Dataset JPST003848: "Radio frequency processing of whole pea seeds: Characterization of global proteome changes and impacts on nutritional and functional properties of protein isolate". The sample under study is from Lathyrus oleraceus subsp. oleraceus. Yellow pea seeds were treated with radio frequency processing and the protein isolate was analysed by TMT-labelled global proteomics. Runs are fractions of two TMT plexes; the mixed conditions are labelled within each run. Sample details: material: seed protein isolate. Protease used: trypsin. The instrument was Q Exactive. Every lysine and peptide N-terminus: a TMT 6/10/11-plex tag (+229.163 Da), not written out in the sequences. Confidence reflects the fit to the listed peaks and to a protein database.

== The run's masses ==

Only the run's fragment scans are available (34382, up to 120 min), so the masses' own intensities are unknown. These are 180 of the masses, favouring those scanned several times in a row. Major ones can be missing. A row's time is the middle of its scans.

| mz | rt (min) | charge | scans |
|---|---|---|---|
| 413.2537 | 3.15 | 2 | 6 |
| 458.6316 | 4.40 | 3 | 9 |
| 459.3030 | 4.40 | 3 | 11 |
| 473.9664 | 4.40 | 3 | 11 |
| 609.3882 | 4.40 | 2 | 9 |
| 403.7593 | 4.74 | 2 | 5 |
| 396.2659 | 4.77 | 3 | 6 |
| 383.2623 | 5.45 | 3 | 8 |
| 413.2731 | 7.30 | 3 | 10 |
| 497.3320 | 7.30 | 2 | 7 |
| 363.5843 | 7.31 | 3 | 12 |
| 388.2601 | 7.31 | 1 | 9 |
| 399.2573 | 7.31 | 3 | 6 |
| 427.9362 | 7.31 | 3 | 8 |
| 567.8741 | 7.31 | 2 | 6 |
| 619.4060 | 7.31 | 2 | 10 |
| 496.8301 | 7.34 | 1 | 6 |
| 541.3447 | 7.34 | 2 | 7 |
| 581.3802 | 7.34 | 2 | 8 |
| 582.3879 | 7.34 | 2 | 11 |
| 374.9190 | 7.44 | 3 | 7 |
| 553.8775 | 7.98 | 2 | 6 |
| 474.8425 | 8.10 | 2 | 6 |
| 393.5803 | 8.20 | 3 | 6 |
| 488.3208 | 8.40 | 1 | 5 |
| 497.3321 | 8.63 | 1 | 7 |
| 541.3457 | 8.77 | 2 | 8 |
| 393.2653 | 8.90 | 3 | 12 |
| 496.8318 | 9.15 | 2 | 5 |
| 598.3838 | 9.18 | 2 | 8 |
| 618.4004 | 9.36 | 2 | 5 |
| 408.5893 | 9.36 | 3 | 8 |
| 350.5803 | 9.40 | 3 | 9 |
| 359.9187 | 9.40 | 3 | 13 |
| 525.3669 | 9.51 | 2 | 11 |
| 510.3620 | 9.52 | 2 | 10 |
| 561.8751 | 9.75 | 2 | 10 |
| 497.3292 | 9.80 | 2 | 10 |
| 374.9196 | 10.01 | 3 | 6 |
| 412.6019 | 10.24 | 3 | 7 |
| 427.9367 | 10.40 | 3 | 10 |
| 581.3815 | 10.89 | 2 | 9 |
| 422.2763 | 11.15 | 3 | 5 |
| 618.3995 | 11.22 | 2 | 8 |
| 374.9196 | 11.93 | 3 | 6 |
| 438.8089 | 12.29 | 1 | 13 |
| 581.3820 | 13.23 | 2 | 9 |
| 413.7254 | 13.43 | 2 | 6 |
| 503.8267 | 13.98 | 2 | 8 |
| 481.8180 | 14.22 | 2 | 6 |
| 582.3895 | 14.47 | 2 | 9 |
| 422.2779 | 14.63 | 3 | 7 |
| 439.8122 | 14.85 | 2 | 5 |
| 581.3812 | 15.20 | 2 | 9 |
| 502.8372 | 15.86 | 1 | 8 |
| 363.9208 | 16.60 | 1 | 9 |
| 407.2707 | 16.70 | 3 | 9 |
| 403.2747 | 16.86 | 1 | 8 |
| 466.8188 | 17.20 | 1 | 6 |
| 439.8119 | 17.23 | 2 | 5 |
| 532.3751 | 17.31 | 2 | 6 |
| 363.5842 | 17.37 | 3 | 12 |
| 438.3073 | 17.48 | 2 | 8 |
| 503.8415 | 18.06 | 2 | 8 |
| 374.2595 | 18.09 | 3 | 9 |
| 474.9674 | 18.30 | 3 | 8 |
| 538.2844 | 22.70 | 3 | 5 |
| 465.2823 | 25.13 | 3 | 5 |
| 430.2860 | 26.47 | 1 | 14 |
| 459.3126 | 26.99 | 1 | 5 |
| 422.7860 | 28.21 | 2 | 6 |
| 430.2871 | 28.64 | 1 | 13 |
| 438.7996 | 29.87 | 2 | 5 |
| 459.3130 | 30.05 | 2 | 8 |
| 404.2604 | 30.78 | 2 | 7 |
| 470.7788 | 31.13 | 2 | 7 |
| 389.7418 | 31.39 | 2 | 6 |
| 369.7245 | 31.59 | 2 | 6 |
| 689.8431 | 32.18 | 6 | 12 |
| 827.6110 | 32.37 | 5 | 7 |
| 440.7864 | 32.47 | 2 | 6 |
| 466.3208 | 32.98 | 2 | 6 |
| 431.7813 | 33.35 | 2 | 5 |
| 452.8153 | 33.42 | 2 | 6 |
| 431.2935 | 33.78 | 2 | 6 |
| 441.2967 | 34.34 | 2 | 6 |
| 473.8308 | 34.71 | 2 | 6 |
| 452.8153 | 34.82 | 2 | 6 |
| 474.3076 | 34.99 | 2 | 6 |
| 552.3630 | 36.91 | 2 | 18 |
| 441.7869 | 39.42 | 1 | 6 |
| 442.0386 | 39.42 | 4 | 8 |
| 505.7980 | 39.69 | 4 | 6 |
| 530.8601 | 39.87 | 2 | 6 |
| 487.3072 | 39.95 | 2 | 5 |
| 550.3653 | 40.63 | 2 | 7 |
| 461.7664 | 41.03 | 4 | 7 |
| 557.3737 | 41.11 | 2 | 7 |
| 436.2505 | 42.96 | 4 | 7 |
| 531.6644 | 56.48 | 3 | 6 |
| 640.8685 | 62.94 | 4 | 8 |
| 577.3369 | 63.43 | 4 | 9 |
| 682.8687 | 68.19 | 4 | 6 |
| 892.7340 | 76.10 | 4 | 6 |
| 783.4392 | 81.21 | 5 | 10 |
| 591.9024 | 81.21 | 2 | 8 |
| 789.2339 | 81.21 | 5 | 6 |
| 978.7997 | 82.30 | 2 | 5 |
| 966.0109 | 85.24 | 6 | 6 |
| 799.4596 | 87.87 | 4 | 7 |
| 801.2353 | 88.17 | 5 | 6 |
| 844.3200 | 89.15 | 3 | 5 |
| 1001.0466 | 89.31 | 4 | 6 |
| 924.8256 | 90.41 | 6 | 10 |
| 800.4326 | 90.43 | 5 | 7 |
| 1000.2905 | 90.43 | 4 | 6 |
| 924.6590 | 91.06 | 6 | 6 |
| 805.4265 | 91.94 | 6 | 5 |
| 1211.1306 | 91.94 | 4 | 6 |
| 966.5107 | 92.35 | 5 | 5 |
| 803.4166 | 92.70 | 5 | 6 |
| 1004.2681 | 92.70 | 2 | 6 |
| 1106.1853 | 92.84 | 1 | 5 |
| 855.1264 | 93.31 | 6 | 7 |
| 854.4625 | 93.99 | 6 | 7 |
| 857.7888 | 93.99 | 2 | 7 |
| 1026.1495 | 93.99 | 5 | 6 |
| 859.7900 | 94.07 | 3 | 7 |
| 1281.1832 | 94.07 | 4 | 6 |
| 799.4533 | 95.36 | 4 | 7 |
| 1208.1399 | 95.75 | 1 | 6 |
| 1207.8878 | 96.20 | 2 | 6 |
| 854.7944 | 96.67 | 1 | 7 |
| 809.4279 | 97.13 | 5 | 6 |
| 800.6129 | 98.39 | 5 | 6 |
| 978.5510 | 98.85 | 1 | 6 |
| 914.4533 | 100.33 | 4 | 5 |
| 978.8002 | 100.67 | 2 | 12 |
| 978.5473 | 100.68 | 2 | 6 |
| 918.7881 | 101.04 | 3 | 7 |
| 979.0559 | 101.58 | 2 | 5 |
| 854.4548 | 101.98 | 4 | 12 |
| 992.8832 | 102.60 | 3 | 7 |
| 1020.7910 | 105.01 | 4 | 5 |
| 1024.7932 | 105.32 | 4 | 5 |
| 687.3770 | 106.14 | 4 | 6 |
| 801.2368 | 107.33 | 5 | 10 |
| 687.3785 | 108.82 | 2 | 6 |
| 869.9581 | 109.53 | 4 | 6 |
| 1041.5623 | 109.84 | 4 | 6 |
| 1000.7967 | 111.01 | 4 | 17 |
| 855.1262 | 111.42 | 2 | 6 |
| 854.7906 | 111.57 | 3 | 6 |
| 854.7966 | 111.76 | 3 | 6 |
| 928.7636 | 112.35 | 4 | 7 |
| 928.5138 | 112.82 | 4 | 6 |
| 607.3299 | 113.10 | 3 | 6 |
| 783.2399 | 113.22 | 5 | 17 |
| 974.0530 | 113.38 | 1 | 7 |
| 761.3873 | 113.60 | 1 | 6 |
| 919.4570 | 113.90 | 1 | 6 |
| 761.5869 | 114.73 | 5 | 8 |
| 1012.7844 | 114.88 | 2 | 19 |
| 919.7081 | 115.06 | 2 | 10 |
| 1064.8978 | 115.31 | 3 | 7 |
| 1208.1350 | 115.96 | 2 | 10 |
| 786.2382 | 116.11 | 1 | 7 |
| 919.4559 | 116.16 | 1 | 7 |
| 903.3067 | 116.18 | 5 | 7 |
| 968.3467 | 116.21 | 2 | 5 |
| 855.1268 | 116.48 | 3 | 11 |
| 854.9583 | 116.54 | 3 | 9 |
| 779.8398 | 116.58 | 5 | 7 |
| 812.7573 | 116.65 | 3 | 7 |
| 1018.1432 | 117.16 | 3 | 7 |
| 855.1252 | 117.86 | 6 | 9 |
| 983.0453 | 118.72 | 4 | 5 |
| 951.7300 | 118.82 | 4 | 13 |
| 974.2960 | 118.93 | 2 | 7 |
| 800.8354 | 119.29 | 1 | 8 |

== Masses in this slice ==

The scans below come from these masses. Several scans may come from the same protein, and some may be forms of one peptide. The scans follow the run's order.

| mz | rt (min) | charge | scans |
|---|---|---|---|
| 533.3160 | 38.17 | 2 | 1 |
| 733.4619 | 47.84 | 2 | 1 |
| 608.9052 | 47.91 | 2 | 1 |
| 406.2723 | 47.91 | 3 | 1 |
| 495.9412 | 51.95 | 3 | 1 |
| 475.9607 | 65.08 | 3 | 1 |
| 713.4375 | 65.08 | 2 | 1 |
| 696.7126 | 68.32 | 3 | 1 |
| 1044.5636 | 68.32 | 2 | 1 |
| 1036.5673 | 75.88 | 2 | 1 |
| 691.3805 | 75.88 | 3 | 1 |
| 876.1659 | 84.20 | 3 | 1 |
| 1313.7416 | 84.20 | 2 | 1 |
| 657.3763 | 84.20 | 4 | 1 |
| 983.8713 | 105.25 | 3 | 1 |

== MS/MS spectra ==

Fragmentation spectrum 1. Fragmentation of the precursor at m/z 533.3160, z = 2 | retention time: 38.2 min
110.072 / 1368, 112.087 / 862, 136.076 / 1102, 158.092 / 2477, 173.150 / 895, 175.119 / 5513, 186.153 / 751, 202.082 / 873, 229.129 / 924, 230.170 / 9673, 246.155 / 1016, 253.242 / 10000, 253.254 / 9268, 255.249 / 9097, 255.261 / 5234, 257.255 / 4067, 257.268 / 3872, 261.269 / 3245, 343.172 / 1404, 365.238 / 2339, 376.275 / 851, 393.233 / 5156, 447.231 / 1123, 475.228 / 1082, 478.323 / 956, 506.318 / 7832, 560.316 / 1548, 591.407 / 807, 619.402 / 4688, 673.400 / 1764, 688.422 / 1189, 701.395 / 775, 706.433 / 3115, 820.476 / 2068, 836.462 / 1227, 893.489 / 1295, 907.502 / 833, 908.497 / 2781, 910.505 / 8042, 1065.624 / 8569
Candidate: YLLSNAR, probability 99%
Source protein: 1,4-alpha-glucan-branching enzyme 1, chloroplastic/amyloplastic (SBEI, Q41058)
Assignments: 112.087 immonium R-NH3 | 136.076 immonium Y | 158.092 y1-NH3 | 175.119 y1 | 229.129 y2-NH3 | 230.170 intact tag | 246.155 y2 | 343.172 y3-NH3 | 365.238 a1 | 393.233 b1 | 447.231 y4 | 478.323 a2 | 506.318 b2 | 560.316 y5 | 591.407 a3 | 619.402 b3 | 673.400 y6 | 688.422 b4-H2O | 706.433 b4 | 820.476 b5 | 1065.624 precursor

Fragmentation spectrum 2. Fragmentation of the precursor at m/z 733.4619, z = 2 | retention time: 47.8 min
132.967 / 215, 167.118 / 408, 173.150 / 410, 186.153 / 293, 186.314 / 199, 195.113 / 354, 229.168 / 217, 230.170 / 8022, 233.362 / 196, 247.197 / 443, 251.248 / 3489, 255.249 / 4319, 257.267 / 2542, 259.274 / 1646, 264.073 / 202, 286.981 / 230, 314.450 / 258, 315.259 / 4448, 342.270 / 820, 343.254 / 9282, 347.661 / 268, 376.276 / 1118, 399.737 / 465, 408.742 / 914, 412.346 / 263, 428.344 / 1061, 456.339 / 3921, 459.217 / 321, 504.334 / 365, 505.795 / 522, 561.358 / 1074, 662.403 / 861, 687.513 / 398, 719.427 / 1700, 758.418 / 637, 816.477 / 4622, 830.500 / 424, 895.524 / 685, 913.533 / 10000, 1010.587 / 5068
Candidate: IIPPPGTGQK, probability 99%
Source protein: 1,4-alpha-glucan-branching enzyme 1, chloroplastic/amyloplastic (SBEI, Q41058)
Assignments: 167.118 int. PP-CO | 195.113 int. PP | 230.170 intact tag | 315.259 a1 | 343.254 b1 | 376.276 y1 | 399.737 y6-H2O++ | 408.742 y6++ | 428.344 a2 | 456.339 b2 | 504.334 y2 | 505.795 y8++ | 561.358 y3 | 662.403 y4 | 719.427 y5 | 816.477 y6 | 895.524 y7-H2O | 913.533 y7 | 1010.587 y8

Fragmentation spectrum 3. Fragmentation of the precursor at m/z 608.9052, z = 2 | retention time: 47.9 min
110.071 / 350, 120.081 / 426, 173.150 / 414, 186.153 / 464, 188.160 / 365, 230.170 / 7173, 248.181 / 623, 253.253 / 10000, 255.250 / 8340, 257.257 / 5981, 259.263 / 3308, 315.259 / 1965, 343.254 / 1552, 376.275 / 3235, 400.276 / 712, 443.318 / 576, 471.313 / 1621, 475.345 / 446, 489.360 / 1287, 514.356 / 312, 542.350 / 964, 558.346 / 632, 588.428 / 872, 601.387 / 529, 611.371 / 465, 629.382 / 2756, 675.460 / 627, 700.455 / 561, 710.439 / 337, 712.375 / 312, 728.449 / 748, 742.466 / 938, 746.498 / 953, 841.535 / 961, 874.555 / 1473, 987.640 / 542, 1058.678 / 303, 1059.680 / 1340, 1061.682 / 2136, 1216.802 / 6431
Candidate: IGAASVIK, probability 99%
Source protein: Pyruvate kinase (KIW84_011328, A0A9D4YNY4)
Assignments: 230.170 intact tag | 315.259 a1 | 343.254 b1 | 376.275 y1 | 400.276 b2 | 443.318 a3 | 471.313 b3 | 489.360 y2 | 514.356 a4 | 542.350 b4 | 588.428 y3 | 601.387 a5 | 611.371 b5-H2O | 629.382 b5 | 675.460 y4 | 700.455 a6 | 710.439 b6-H2O | 728.449 b6 | 746.498 y5 | 841.535 b7 | 874.555 y7 | 1216.802 precursor

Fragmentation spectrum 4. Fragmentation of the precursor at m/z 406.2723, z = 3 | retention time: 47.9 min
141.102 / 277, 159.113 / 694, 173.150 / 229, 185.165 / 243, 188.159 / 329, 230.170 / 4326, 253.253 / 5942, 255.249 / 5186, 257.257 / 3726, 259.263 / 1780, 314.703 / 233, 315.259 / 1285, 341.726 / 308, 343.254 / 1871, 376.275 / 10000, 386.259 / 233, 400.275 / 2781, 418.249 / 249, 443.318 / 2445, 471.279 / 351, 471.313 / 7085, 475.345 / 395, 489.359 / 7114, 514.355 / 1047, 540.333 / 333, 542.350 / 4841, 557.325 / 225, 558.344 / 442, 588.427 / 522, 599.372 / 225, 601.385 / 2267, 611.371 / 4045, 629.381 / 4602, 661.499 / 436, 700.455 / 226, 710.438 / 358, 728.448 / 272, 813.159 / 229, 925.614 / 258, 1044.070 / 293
Same neutral mass as scan 3, in a different charge state and at about the same time. The peaks in common include that scan's b2, b3, b4, b5, b6, y1, y2 and y3.
Candidate: IGAASVIK, probability 99%
Source protein: Pyruvate kinase (KIW84_011328, A0A9D4YNY4)
Assignments: 230.170 intact tag | 315.259 a1 | 343.254 b1 | 376.275 y1 | 400.275 b2 | 443.318 a3 | 471.313 b3 | 489.359 y2 | 514.355 a4 | 542.350 b4 | 588.427 y3 | 601.385 a5 | 611.371 b5-H2O | 629.381 b5 | 700.455 a6 | 710.438 b6-H2O | 728.448 b6

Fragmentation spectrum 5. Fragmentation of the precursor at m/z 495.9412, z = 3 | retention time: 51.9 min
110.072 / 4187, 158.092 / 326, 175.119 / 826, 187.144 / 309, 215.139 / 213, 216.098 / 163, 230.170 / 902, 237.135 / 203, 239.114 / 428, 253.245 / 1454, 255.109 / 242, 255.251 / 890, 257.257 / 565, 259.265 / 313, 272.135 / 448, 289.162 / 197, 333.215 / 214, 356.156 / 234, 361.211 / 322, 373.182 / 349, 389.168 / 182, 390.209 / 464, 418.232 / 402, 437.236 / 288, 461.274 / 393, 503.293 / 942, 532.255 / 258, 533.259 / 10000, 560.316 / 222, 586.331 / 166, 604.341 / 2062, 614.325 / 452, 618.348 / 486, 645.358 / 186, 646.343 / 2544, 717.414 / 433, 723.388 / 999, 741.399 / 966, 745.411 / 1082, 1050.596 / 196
Candidate: MGDIVHTLTNR, probability 99%
Source protein: 1,4-alpha-glucan-branching enzyme 1, chloroplastic/amyloplastic (SBEI, Q41058)
Assignments: 110.072 immonium H | 158.092 y1-NH3 | 175.119 y1 | 187.144 int. TL-CO | 215.139 int. TL | 216.098 int. TN | 230.170 intact tag | 237.135 int. VH | 239.114 int. HT | 272.135 y2-NH3 | 289.162 y2 | 333.215 a1 | 361.211 b1 | 373.182 y3-NH3 | 390.209 y3 | 418.232 b2 | 503.293 y4 | 533.259 b3 | 586.331 y5-H2O | 604.341 y5 | 618.348 a4 | 646.343 b4 | 717.414 a5 | 723.388 y6-H2O | 741.399 y6 | 745.411 b5

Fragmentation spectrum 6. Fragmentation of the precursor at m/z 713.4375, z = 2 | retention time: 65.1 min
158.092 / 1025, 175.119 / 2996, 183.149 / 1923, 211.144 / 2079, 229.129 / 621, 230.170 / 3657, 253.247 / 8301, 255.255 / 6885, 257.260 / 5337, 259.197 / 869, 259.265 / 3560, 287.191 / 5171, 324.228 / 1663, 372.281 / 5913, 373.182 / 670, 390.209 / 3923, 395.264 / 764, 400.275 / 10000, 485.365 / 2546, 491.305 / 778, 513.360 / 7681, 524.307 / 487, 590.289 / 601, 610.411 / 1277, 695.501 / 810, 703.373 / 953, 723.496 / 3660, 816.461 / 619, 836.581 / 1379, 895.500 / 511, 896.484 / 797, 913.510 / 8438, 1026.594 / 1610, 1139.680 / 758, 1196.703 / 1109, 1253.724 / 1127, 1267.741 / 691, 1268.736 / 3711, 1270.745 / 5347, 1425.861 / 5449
Candidate: GLIPILAEGSAR, probability 99%
Source protein: Pyruvate kinase (KIW84_011328, A0A9D4YNY4)
Assignments: 158.092 y1-NH3 | 175.119 y1 | 183.149 int. IP-CO | 211.144 int. IP | 229.129 y2-NH3 | 230.170 intact tag | 259.197 a1 | 287.191 b1 | 324.228 int. LIP | 372.281 a2 | 373.182 y4-NH3 | 390.209 y4 | 395.264 int. PILA | 400.275 b2 | 485.365 a3 | 513.360 b3 | 524.307 int. PILAE | 590.289 y6 | 610.411 b4 | 695.501 a5 | 703.373 y7 | 723.496 b5 | 816.461 y8 | 836.581 b6 | 895.500 y9-H2O | 896.484 y9-NH3 | 913.510 y9 | 1026.594 y10 | 1139.680 y11 | 1425.861 precursor

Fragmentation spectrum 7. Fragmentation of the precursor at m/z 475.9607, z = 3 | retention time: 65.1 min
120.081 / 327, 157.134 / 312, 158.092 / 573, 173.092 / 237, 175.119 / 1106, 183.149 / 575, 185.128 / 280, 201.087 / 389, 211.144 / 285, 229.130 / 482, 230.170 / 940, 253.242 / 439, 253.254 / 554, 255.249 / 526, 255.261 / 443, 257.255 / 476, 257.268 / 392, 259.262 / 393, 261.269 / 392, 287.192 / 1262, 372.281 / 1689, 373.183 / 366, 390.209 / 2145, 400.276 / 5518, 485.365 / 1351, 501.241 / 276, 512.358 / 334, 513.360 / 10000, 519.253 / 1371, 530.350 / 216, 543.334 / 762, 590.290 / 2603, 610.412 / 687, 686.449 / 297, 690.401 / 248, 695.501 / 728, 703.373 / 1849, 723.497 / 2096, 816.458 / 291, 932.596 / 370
The same neutral mass as scan 6, at another charge and at about the same time. The peaks in common include that scan's b3, b4, b5, y1, y4, y6, y7 and y8.
Candidate: GLIPILAEGSAR, probability 99%
Source protein: Pyruvate kinase (KIW84_011328, A0A9D4YNY4)
Assignments: 157.134 int. LA-CO | 158.092 y1-NH3 | 173.092 int. AE-CO | 175.119 y1 | 183.149 int. IP-CO | 185.128 int. LA | 201.087 int. AE | 211.144 int. IP | 229.130 y2-NH3 | 230.170 intact tag | 287.192 b1 | 372.281 a2 | 373.183 y4-NH3 | 390.209 y4 | 400.276 b2 | 485.365 a3 | 501.241 y5-H2O | 513.360 b3 | 519.253 y5 | 590.290 y6 | 610.412 b4 | 695.501 a5 | 703.373 y7 | 723.497 b5 | 816.458 y8

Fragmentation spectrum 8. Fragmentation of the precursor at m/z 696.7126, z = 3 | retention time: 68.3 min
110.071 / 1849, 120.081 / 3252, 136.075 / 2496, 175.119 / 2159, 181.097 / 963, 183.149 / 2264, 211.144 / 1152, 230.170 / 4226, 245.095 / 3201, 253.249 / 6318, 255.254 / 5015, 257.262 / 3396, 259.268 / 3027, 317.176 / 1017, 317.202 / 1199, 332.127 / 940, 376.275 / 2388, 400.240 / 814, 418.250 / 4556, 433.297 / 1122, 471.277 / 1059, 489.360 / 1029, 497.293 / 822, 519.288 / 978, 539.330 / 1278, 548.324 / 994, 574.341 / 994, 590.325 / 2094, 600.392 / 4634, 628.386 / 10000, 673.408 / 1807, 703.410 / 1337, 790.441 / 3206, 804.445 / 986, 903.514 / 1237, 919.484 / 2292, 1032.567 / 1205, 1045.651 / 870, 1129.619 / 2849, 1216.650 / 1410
Candidate: STPLPM[+15.9949]SPLESLASSAVR, probability 99%
Source protein: Pyruvate kinase (KIW84_011328, A0A9D4YNY4)
Assignments: 175.119 y1 | 230.170 intact tag | 317.202 b1 | 332.127 int. PM[+15.9949]S | 400.240 b2-H2O | 418.250 b2 | 497.293 b3-H2O | 519.288 y5 | 590.325 y6 | 600.392 a4 | 628.386 b4 | 703.410 y7 | 790.441 y8 | 919.484 y9 | 1032.567 y10 | 1129.619 y11 | 1216.650 y12

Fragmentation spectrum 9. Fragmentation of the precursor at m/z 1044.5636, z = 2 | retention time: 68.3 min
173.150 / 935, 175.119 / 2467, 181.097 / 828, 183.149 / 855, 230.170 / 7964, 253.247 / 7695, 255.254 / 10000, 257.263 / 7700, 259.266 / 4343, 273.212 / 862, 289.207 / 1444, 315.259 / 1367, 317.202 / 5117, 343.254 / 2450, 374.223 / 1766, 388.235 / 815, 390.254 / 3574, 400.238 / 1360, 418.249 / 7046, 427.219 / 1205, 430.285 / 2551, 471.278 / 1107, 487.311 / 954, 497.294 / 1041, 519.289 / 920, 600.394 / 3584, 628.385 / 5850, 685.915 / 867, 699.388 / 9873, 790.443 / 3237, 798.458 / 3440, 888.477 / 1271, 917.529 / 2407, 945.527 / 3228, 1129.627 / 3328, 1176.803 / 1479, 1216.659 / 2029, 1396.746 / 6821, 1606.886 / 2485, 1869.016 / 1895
Same neutral mass as scan 8, at another charge and at about the same time. Shared peaks include that scan's b1, b2, b4, y1, y5, y8, y11 and y12.
Candidate: STPLPM[+15.9949]SPLESLASSAVR, probability 90%
Source protein: Pyruvate kinase (KIW84_011328, A0A9D4YNY4)
Assignments: 175.119 y1 | 230.170 intact tag | 289.207 a1 | 317.202 b1 | 390.254 a2 | 400.238 b2-H2O | 418.249 b2 | 427.219 int. SPLE | 487.311 a3 | 497.294 b3-H2O | 519.289 y5 | 600.394 a4 | 628.385 b4 | 790.443 y8 | 1129.627 y11 | 1216.659 y12 | 1396.746 y14-CH4SO | 1606.886 y16-CH4SO

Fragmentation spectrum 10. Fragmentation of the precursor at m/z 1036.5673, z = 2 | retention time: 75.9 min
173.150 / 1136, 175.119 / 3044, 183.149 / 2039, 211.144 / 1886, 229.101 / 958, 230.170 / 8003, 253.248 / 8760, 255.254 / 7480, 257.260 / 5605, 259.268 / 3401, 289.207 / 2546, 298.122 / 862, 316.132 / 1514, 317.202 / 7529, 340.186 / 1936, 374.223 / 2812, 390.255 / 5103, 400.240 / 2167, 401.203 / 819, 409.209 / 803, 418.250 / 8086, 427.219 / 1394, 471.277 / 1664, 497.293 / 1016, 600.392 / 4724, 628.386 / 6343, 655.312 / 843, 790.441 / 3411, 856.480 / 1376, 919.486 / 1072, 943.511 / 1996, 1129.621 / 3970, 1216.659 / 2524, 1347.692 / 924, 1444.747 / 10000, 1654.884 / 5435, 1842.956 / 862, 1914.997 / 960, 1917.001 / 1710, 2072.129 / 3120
Compared with scan 9, this peptide measures about 15.99 Da lighter. Recurring here: scan 9's b1, b2, b4, y1, y8, y11 and y12.
Candidate: STPLPMSPLESLASSAVR, probability 99%
Source protein: Pyruvate kinase (KIW84_011328, A0A9D4YNY4)
Assignments: 175.119 y1 | 183.149 int. PL-CO | 211.144 int. PL | 229.101 int. PM | 230.170 intact tag | 289.207 a1 | 298.122 int. PMS-H2O | 316.132 int. PMS | 317.202 b1 | 340.186 int. PLE | 390.255 a2 | 400.240 b2-H2O | 401.203 int. ESLA | 418.250 b2 | 427.219 int. SPLE | 497.293 b3-H2O | 600.392 a4 | 628.386 b4 | 655.312 int. PMSPLE | 790.441 y8 | 856.480 b6 | 919.486 y9 | 943.511 b7 | 1129.621 y11 | 1216.659 y12 | 1347.692 y13 | 1444.747 y14 | 1654.884 y16 | 2072.129 precursor

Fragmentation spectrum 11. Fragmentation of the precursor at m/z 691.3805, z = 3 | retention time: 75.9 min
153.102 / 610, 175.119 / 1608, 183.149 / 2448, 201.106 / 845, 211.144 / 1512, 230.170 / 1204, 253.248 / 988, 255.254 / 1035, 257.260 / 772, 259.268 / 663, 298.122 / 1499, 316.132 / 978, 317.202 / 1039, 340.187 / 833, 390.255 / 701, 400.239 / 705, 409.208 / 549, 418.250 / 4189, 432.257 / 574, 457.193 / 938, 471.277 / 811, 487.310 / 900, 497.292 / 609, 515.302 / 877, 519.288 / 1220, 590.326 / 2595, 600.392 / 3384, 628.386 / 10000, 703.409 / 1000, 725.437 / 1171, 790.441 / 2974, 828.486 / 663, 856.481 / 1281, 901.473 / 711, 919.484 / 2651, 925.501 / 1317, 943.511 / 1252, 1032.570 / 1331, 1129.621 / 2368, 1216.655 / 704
Same neutral mass as scan 10, at another charge and at about the same time. Shared peaks include scan 10's b4, b6, b7, y1, y8, y9, y11 and y12.
Candidate: STPLPMSPLESLASSAVR, probability 99%
Source protein: Pyruvate kinase (KIW84_011328, A0A9D4YNY4)
Assignments: 175.119 y1 | 183.149 int. PL-CO | 211.144 int. PL | 230.170 intact tag | 298.122 int. PMS-H2O | 316.132 int. PMS | 317.202 b1 | 340.187 int. PLE | 390.255 a2 | 400.239 b2-H2O | 418.250 b2 | 432.257 y4 | 487.310 a3 | 497.292 b3-H2O | 515.302 b3 | 519.288 y5 | 590.326 y6 | 600.392 a4 | 628.386 b4 | 703.409 y7 | 725.437 b5 | 790.441 y8 | 828.486 a6 | 856.481 b6 | 901.473 y9-H2O | 919.484 y9 | 925.501 b7-H2O | 943.511 b7 | 1032.570 y10 | 1129.621 y11 | 1216.655 y12

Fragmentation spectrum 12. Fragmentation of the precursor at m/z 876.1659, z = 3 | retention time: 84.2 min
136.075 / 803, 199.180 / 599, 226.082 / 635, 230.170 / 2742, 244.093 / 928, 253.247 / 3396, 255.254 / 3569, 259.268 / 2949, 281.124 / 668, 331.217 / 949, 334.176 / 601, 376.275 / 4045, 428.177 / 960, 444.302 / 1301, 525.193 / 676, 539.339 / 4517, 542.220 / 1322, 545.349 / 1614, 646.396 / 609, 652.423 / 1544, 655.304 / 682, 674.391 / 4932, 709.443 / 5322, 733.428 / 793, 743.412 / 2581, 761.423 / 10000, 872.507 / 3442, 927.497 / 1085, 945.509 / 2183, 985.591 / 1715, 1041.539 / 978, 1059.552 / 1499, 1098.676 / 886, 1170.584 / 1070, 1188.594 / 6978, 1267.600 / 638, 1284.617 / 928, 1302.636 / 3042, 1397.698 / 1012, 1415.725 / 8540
Candidate: TLTESPSNENLLILYGLYK, probability 99%
Source protein: ACB domain-containing protein (KIW84_024132, A0A9D4YET4)
Assignments: 136.075 immonium Y | 226.082 int. NE-H2O | 230.170 intact tag | 244.093 int. NE | 331.217 b1 | 334.176 int. LYG | 376.275 y1 | 428.177 int. PSNE | 444.302 b2 | 539.339 y2 | 542.220 int. PSNEN | 545.349 b3 | 646.396 a4 | 652.423 y3 | 655.304 int. PSNENL | 674.391 b4 | 709.443 y4 | 733.428 a5 | 743.412 b5-H2O | 761.423 b5 | 872.507 y5 | 927.497 b7-H2O | 945.509 b7 | 985.591 y6 | 1041.539 b8-H2O | 1059.552 b8 | 1098.676 y7 | 1170.584 b9-H2O | 1188.594 b9 | 1284.617 b10-H2O | 1302.636 b10 | 1397.698 b11-H2O | 1415.725 b11

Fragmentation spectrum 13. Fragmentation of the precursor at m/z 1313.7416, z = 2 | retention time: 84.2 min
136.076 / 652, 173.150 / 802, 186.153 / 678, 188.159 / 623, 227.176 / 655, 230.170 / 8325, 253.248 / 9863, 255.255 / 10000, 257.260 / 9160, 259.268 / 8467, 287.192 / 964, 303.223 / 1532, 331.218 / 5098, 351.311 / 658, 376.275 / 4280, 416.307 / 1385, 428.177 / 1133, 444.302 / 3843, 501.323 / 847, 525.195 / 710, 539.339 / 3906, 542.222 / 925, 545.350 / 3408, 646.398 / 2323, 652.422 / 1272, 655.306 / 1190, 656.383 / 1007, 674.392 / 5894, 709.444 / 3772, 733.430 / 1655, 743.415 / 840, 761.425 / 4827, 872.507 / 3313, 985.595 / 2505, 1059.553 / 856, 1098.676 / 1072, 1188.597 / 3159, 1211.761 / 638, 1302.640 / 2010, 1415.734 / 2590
The same neutral mass as scan 12, in a different charge state and at about the same time. Shared peaks include scan 12's b11, y1, y2, y3, y4, y5, y6 and y7.
Candidate: TLTESPSNENLLILYGLYK, probability 99%
Source protein: ACB domain-containing protein (KIW84_024132, A0A9D4YET4)
Assignments: 136.076 immonium Y | 227.176 int. LL | 230.170 intact tag | 303.223 a1 | 331.218 b1 | 376.275 y1 | 416.307 a2 | 428.177 int. PSNE | 444.302 b2 | 539.339 y2 | 542.222 int. PSNEN | 545.350 b3 | 646.398 a4 | 652.422 y3 | 655.306 int. PSNENL | 656.383 b4-H2O | 674.392 b4 | 709.444 y4 | 733.430 a5 | 743.415 b5-H2O | 761.425 b5 | 872.507 y5 | 985.595 y6 | 1059.553 b8 | 1098.676 y7 | 1188.597 b9 | 1211.761 y8 | 1302.640 b10 | 1415.734 b11

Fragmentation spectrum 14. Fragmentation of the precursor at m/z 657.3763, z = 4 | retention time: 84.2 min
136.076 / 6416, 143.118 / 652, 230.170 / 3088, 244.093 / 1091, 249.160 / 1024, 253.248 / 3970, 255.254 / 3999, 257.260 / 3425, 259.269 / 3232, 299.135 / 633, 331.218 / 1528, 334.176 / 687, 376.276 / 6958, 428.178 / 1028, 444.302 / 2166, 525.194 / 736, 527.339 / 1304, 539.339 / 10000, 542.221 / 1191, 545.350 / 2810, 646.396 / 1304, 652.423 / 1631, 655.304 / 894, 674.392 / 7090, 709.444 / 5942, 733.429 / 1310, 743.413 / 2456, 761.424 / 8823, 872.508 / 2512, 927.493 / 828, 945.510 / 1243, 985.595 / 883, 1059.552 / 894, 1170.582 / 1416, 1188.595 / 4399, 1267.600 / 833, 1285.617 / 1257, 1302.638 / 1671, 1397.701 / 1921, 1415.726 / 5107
Same neutral mass as scan 12, in a different charge state and at about the same time. Shared peaks include that scan's b10, b11, y1, y2, y3, y4, y5 and y6.
Candidate: TLTESPSNENLLILYGLYK, probability 99%
Source protein: ACB domain-containing protein (KIW84_024132, A0A9D4YET4)
Assignments: 136.076 immonium Y | 230.170 intact tag | 244.093 int. NE | 299.135 int. PSN | 331.218 b1 | 334.176 int. LYG | 376.276 y1 | 428.178 int. PSNE | 444.302 b2 | 527.339 b3-H2O | 539.339 y2 | 542.221 int. PSNEN | 545.350 b3 | 646.396 a4 | 652.423 y3 | 655.304 int. PSNENL | 674.392 b4 | 709.444 y4 | 733.429 a5 | 743.413 b5-H2O | 761.424 b5 | 872.508 y5 | 927.493 b7-H2O | 945.510 b7 | 985.595 y6 | 1059.552 b8 | 1170.582 b9-H2O | 1188.595 b9 | 1285.617 b10-NH3 | 1302.638 b10 | 1397.701 b11-H2O | 1415.726 b11

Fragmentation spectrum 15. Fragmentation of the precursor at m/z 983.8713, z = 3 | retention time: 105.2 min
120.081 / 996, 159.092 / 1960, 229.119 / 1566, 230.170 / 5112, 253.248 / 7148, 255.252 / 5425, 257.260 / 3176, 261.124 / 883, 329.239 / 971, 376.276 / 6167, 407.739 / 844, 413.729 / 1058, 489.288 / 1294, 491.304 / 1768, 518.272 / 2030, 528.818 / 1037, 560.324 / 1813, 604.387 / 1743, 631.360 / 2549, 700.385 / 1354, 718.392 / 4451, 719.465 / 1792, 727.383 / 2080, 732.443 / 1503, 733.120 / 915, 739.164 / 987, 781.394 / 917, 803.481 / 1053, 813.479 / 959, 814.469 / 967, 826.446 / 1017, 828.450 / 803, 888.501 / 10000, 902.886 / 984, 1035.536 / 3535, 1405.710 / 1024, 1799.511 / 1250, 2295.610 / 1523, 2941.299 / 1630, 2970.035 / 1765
Candidate: TSAAASLGM[+15.9949]ILLWDVDSGLAQLDK, probability 90%
Source protein: 26S proteasome non-ATPase regulatory subunit 2 homolog (KIW84_073756, A0A9D4VQC8)
Assignments: 159.092 immonium W | 229.119 int. LD | 230.170 intact tag | 261.124 int. M[+15.9949]I | 376.276 y1 | 489.288 b3 | 491.304 y2 | 560.324 b4 | 604.387 y3 | 631.360 b5 | 700.385 b6-H2O | 718.392 b6 | 732.443 y4 | 803.481 y5 | 888.501 b8 | 1035.536 b9

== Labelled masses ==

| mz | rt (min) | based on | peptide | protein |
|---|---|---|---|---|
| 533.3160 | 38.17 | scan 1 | YLLSNAR | SBEI |
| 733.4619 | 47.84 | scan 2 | IIPPPGTGQK | SBEI |
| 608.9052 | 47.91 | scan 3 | IGAASVIK | Pyruvate kinase (A0A9D4YNY4) |
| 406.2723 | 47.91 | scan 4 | IGAASVIK | Pyruvate kinase (A0A9D4YNY4) |
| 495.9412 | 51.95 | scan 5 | MGDIVHTLTNR | SBEI |
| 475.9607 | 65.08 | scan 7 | GLIPILAEGSAR | Pyruvate kinase (A0A9D4YNY4) |
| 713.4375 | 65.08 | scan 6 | GLIPILAEGSAR | Pyruvate kinase (A0A9D4YNY4) |
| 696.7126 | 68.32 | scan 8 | STPLPM[+15.9949]SPLESLASSAVR | Pyruvate kinase (A0A9D4YNY4) |
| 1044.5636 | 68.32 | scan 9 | STPLPM[+15.9949]SPLESLASSAVR | Pyruvate kinase (A0A9D4YNY4) |
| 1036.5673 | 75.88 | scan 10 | STPLPMSPLESLASSAVR | Pyruvate kinase (A0A9D4YNY4) |
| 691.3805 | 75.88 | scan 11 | STPLPMSPLESLASSAVR | Pyruvate kinase (A0A9D4YNY4) |
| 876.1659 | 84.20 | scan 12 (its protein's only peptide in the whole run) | TLTESPSNENLLILYGLYK | ACB domain-containing protein (A0A9D4YET4) (rests on one peptide) |
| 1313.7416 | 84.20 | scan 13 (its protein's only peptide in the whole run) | TLTESPSNENLLILYGLYK | ACB domain-containing protein (A0A9D4YET4) (rests on one peptide) |
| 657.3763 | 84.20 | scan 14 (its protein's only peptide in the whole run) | TLTESPSNENLLILYGLYK | ACB domain-containing protein (A0A9D4YET4) (rests on one peptide) |
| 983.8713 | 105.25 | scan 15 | TSAAASLGM[+15.9949]ILLWDVDSGLAQLDK | 26S proteasome non-ATPase regulatory subunit 2 homolog (A0A9D4VQC8) |

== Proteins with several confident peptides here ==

- Scans 1, 2 and 5: 3 peptides of 1,4-alpha-glucan-branching enzyme 1, chloroplastic/amyloplastic (SBEI, Q41058). These scans cover residues 158-167, 474-480 and 593-603 of its 922 residues.
- Scans 3, 4, 6, 7, 8, 9, 10 and 11: 3 peptides of Pyruvate kinase (KIW84_011328, A0A9D4YNY4). These scans cover residues 371-388, 451-462 and 498-505 of its 510 residues.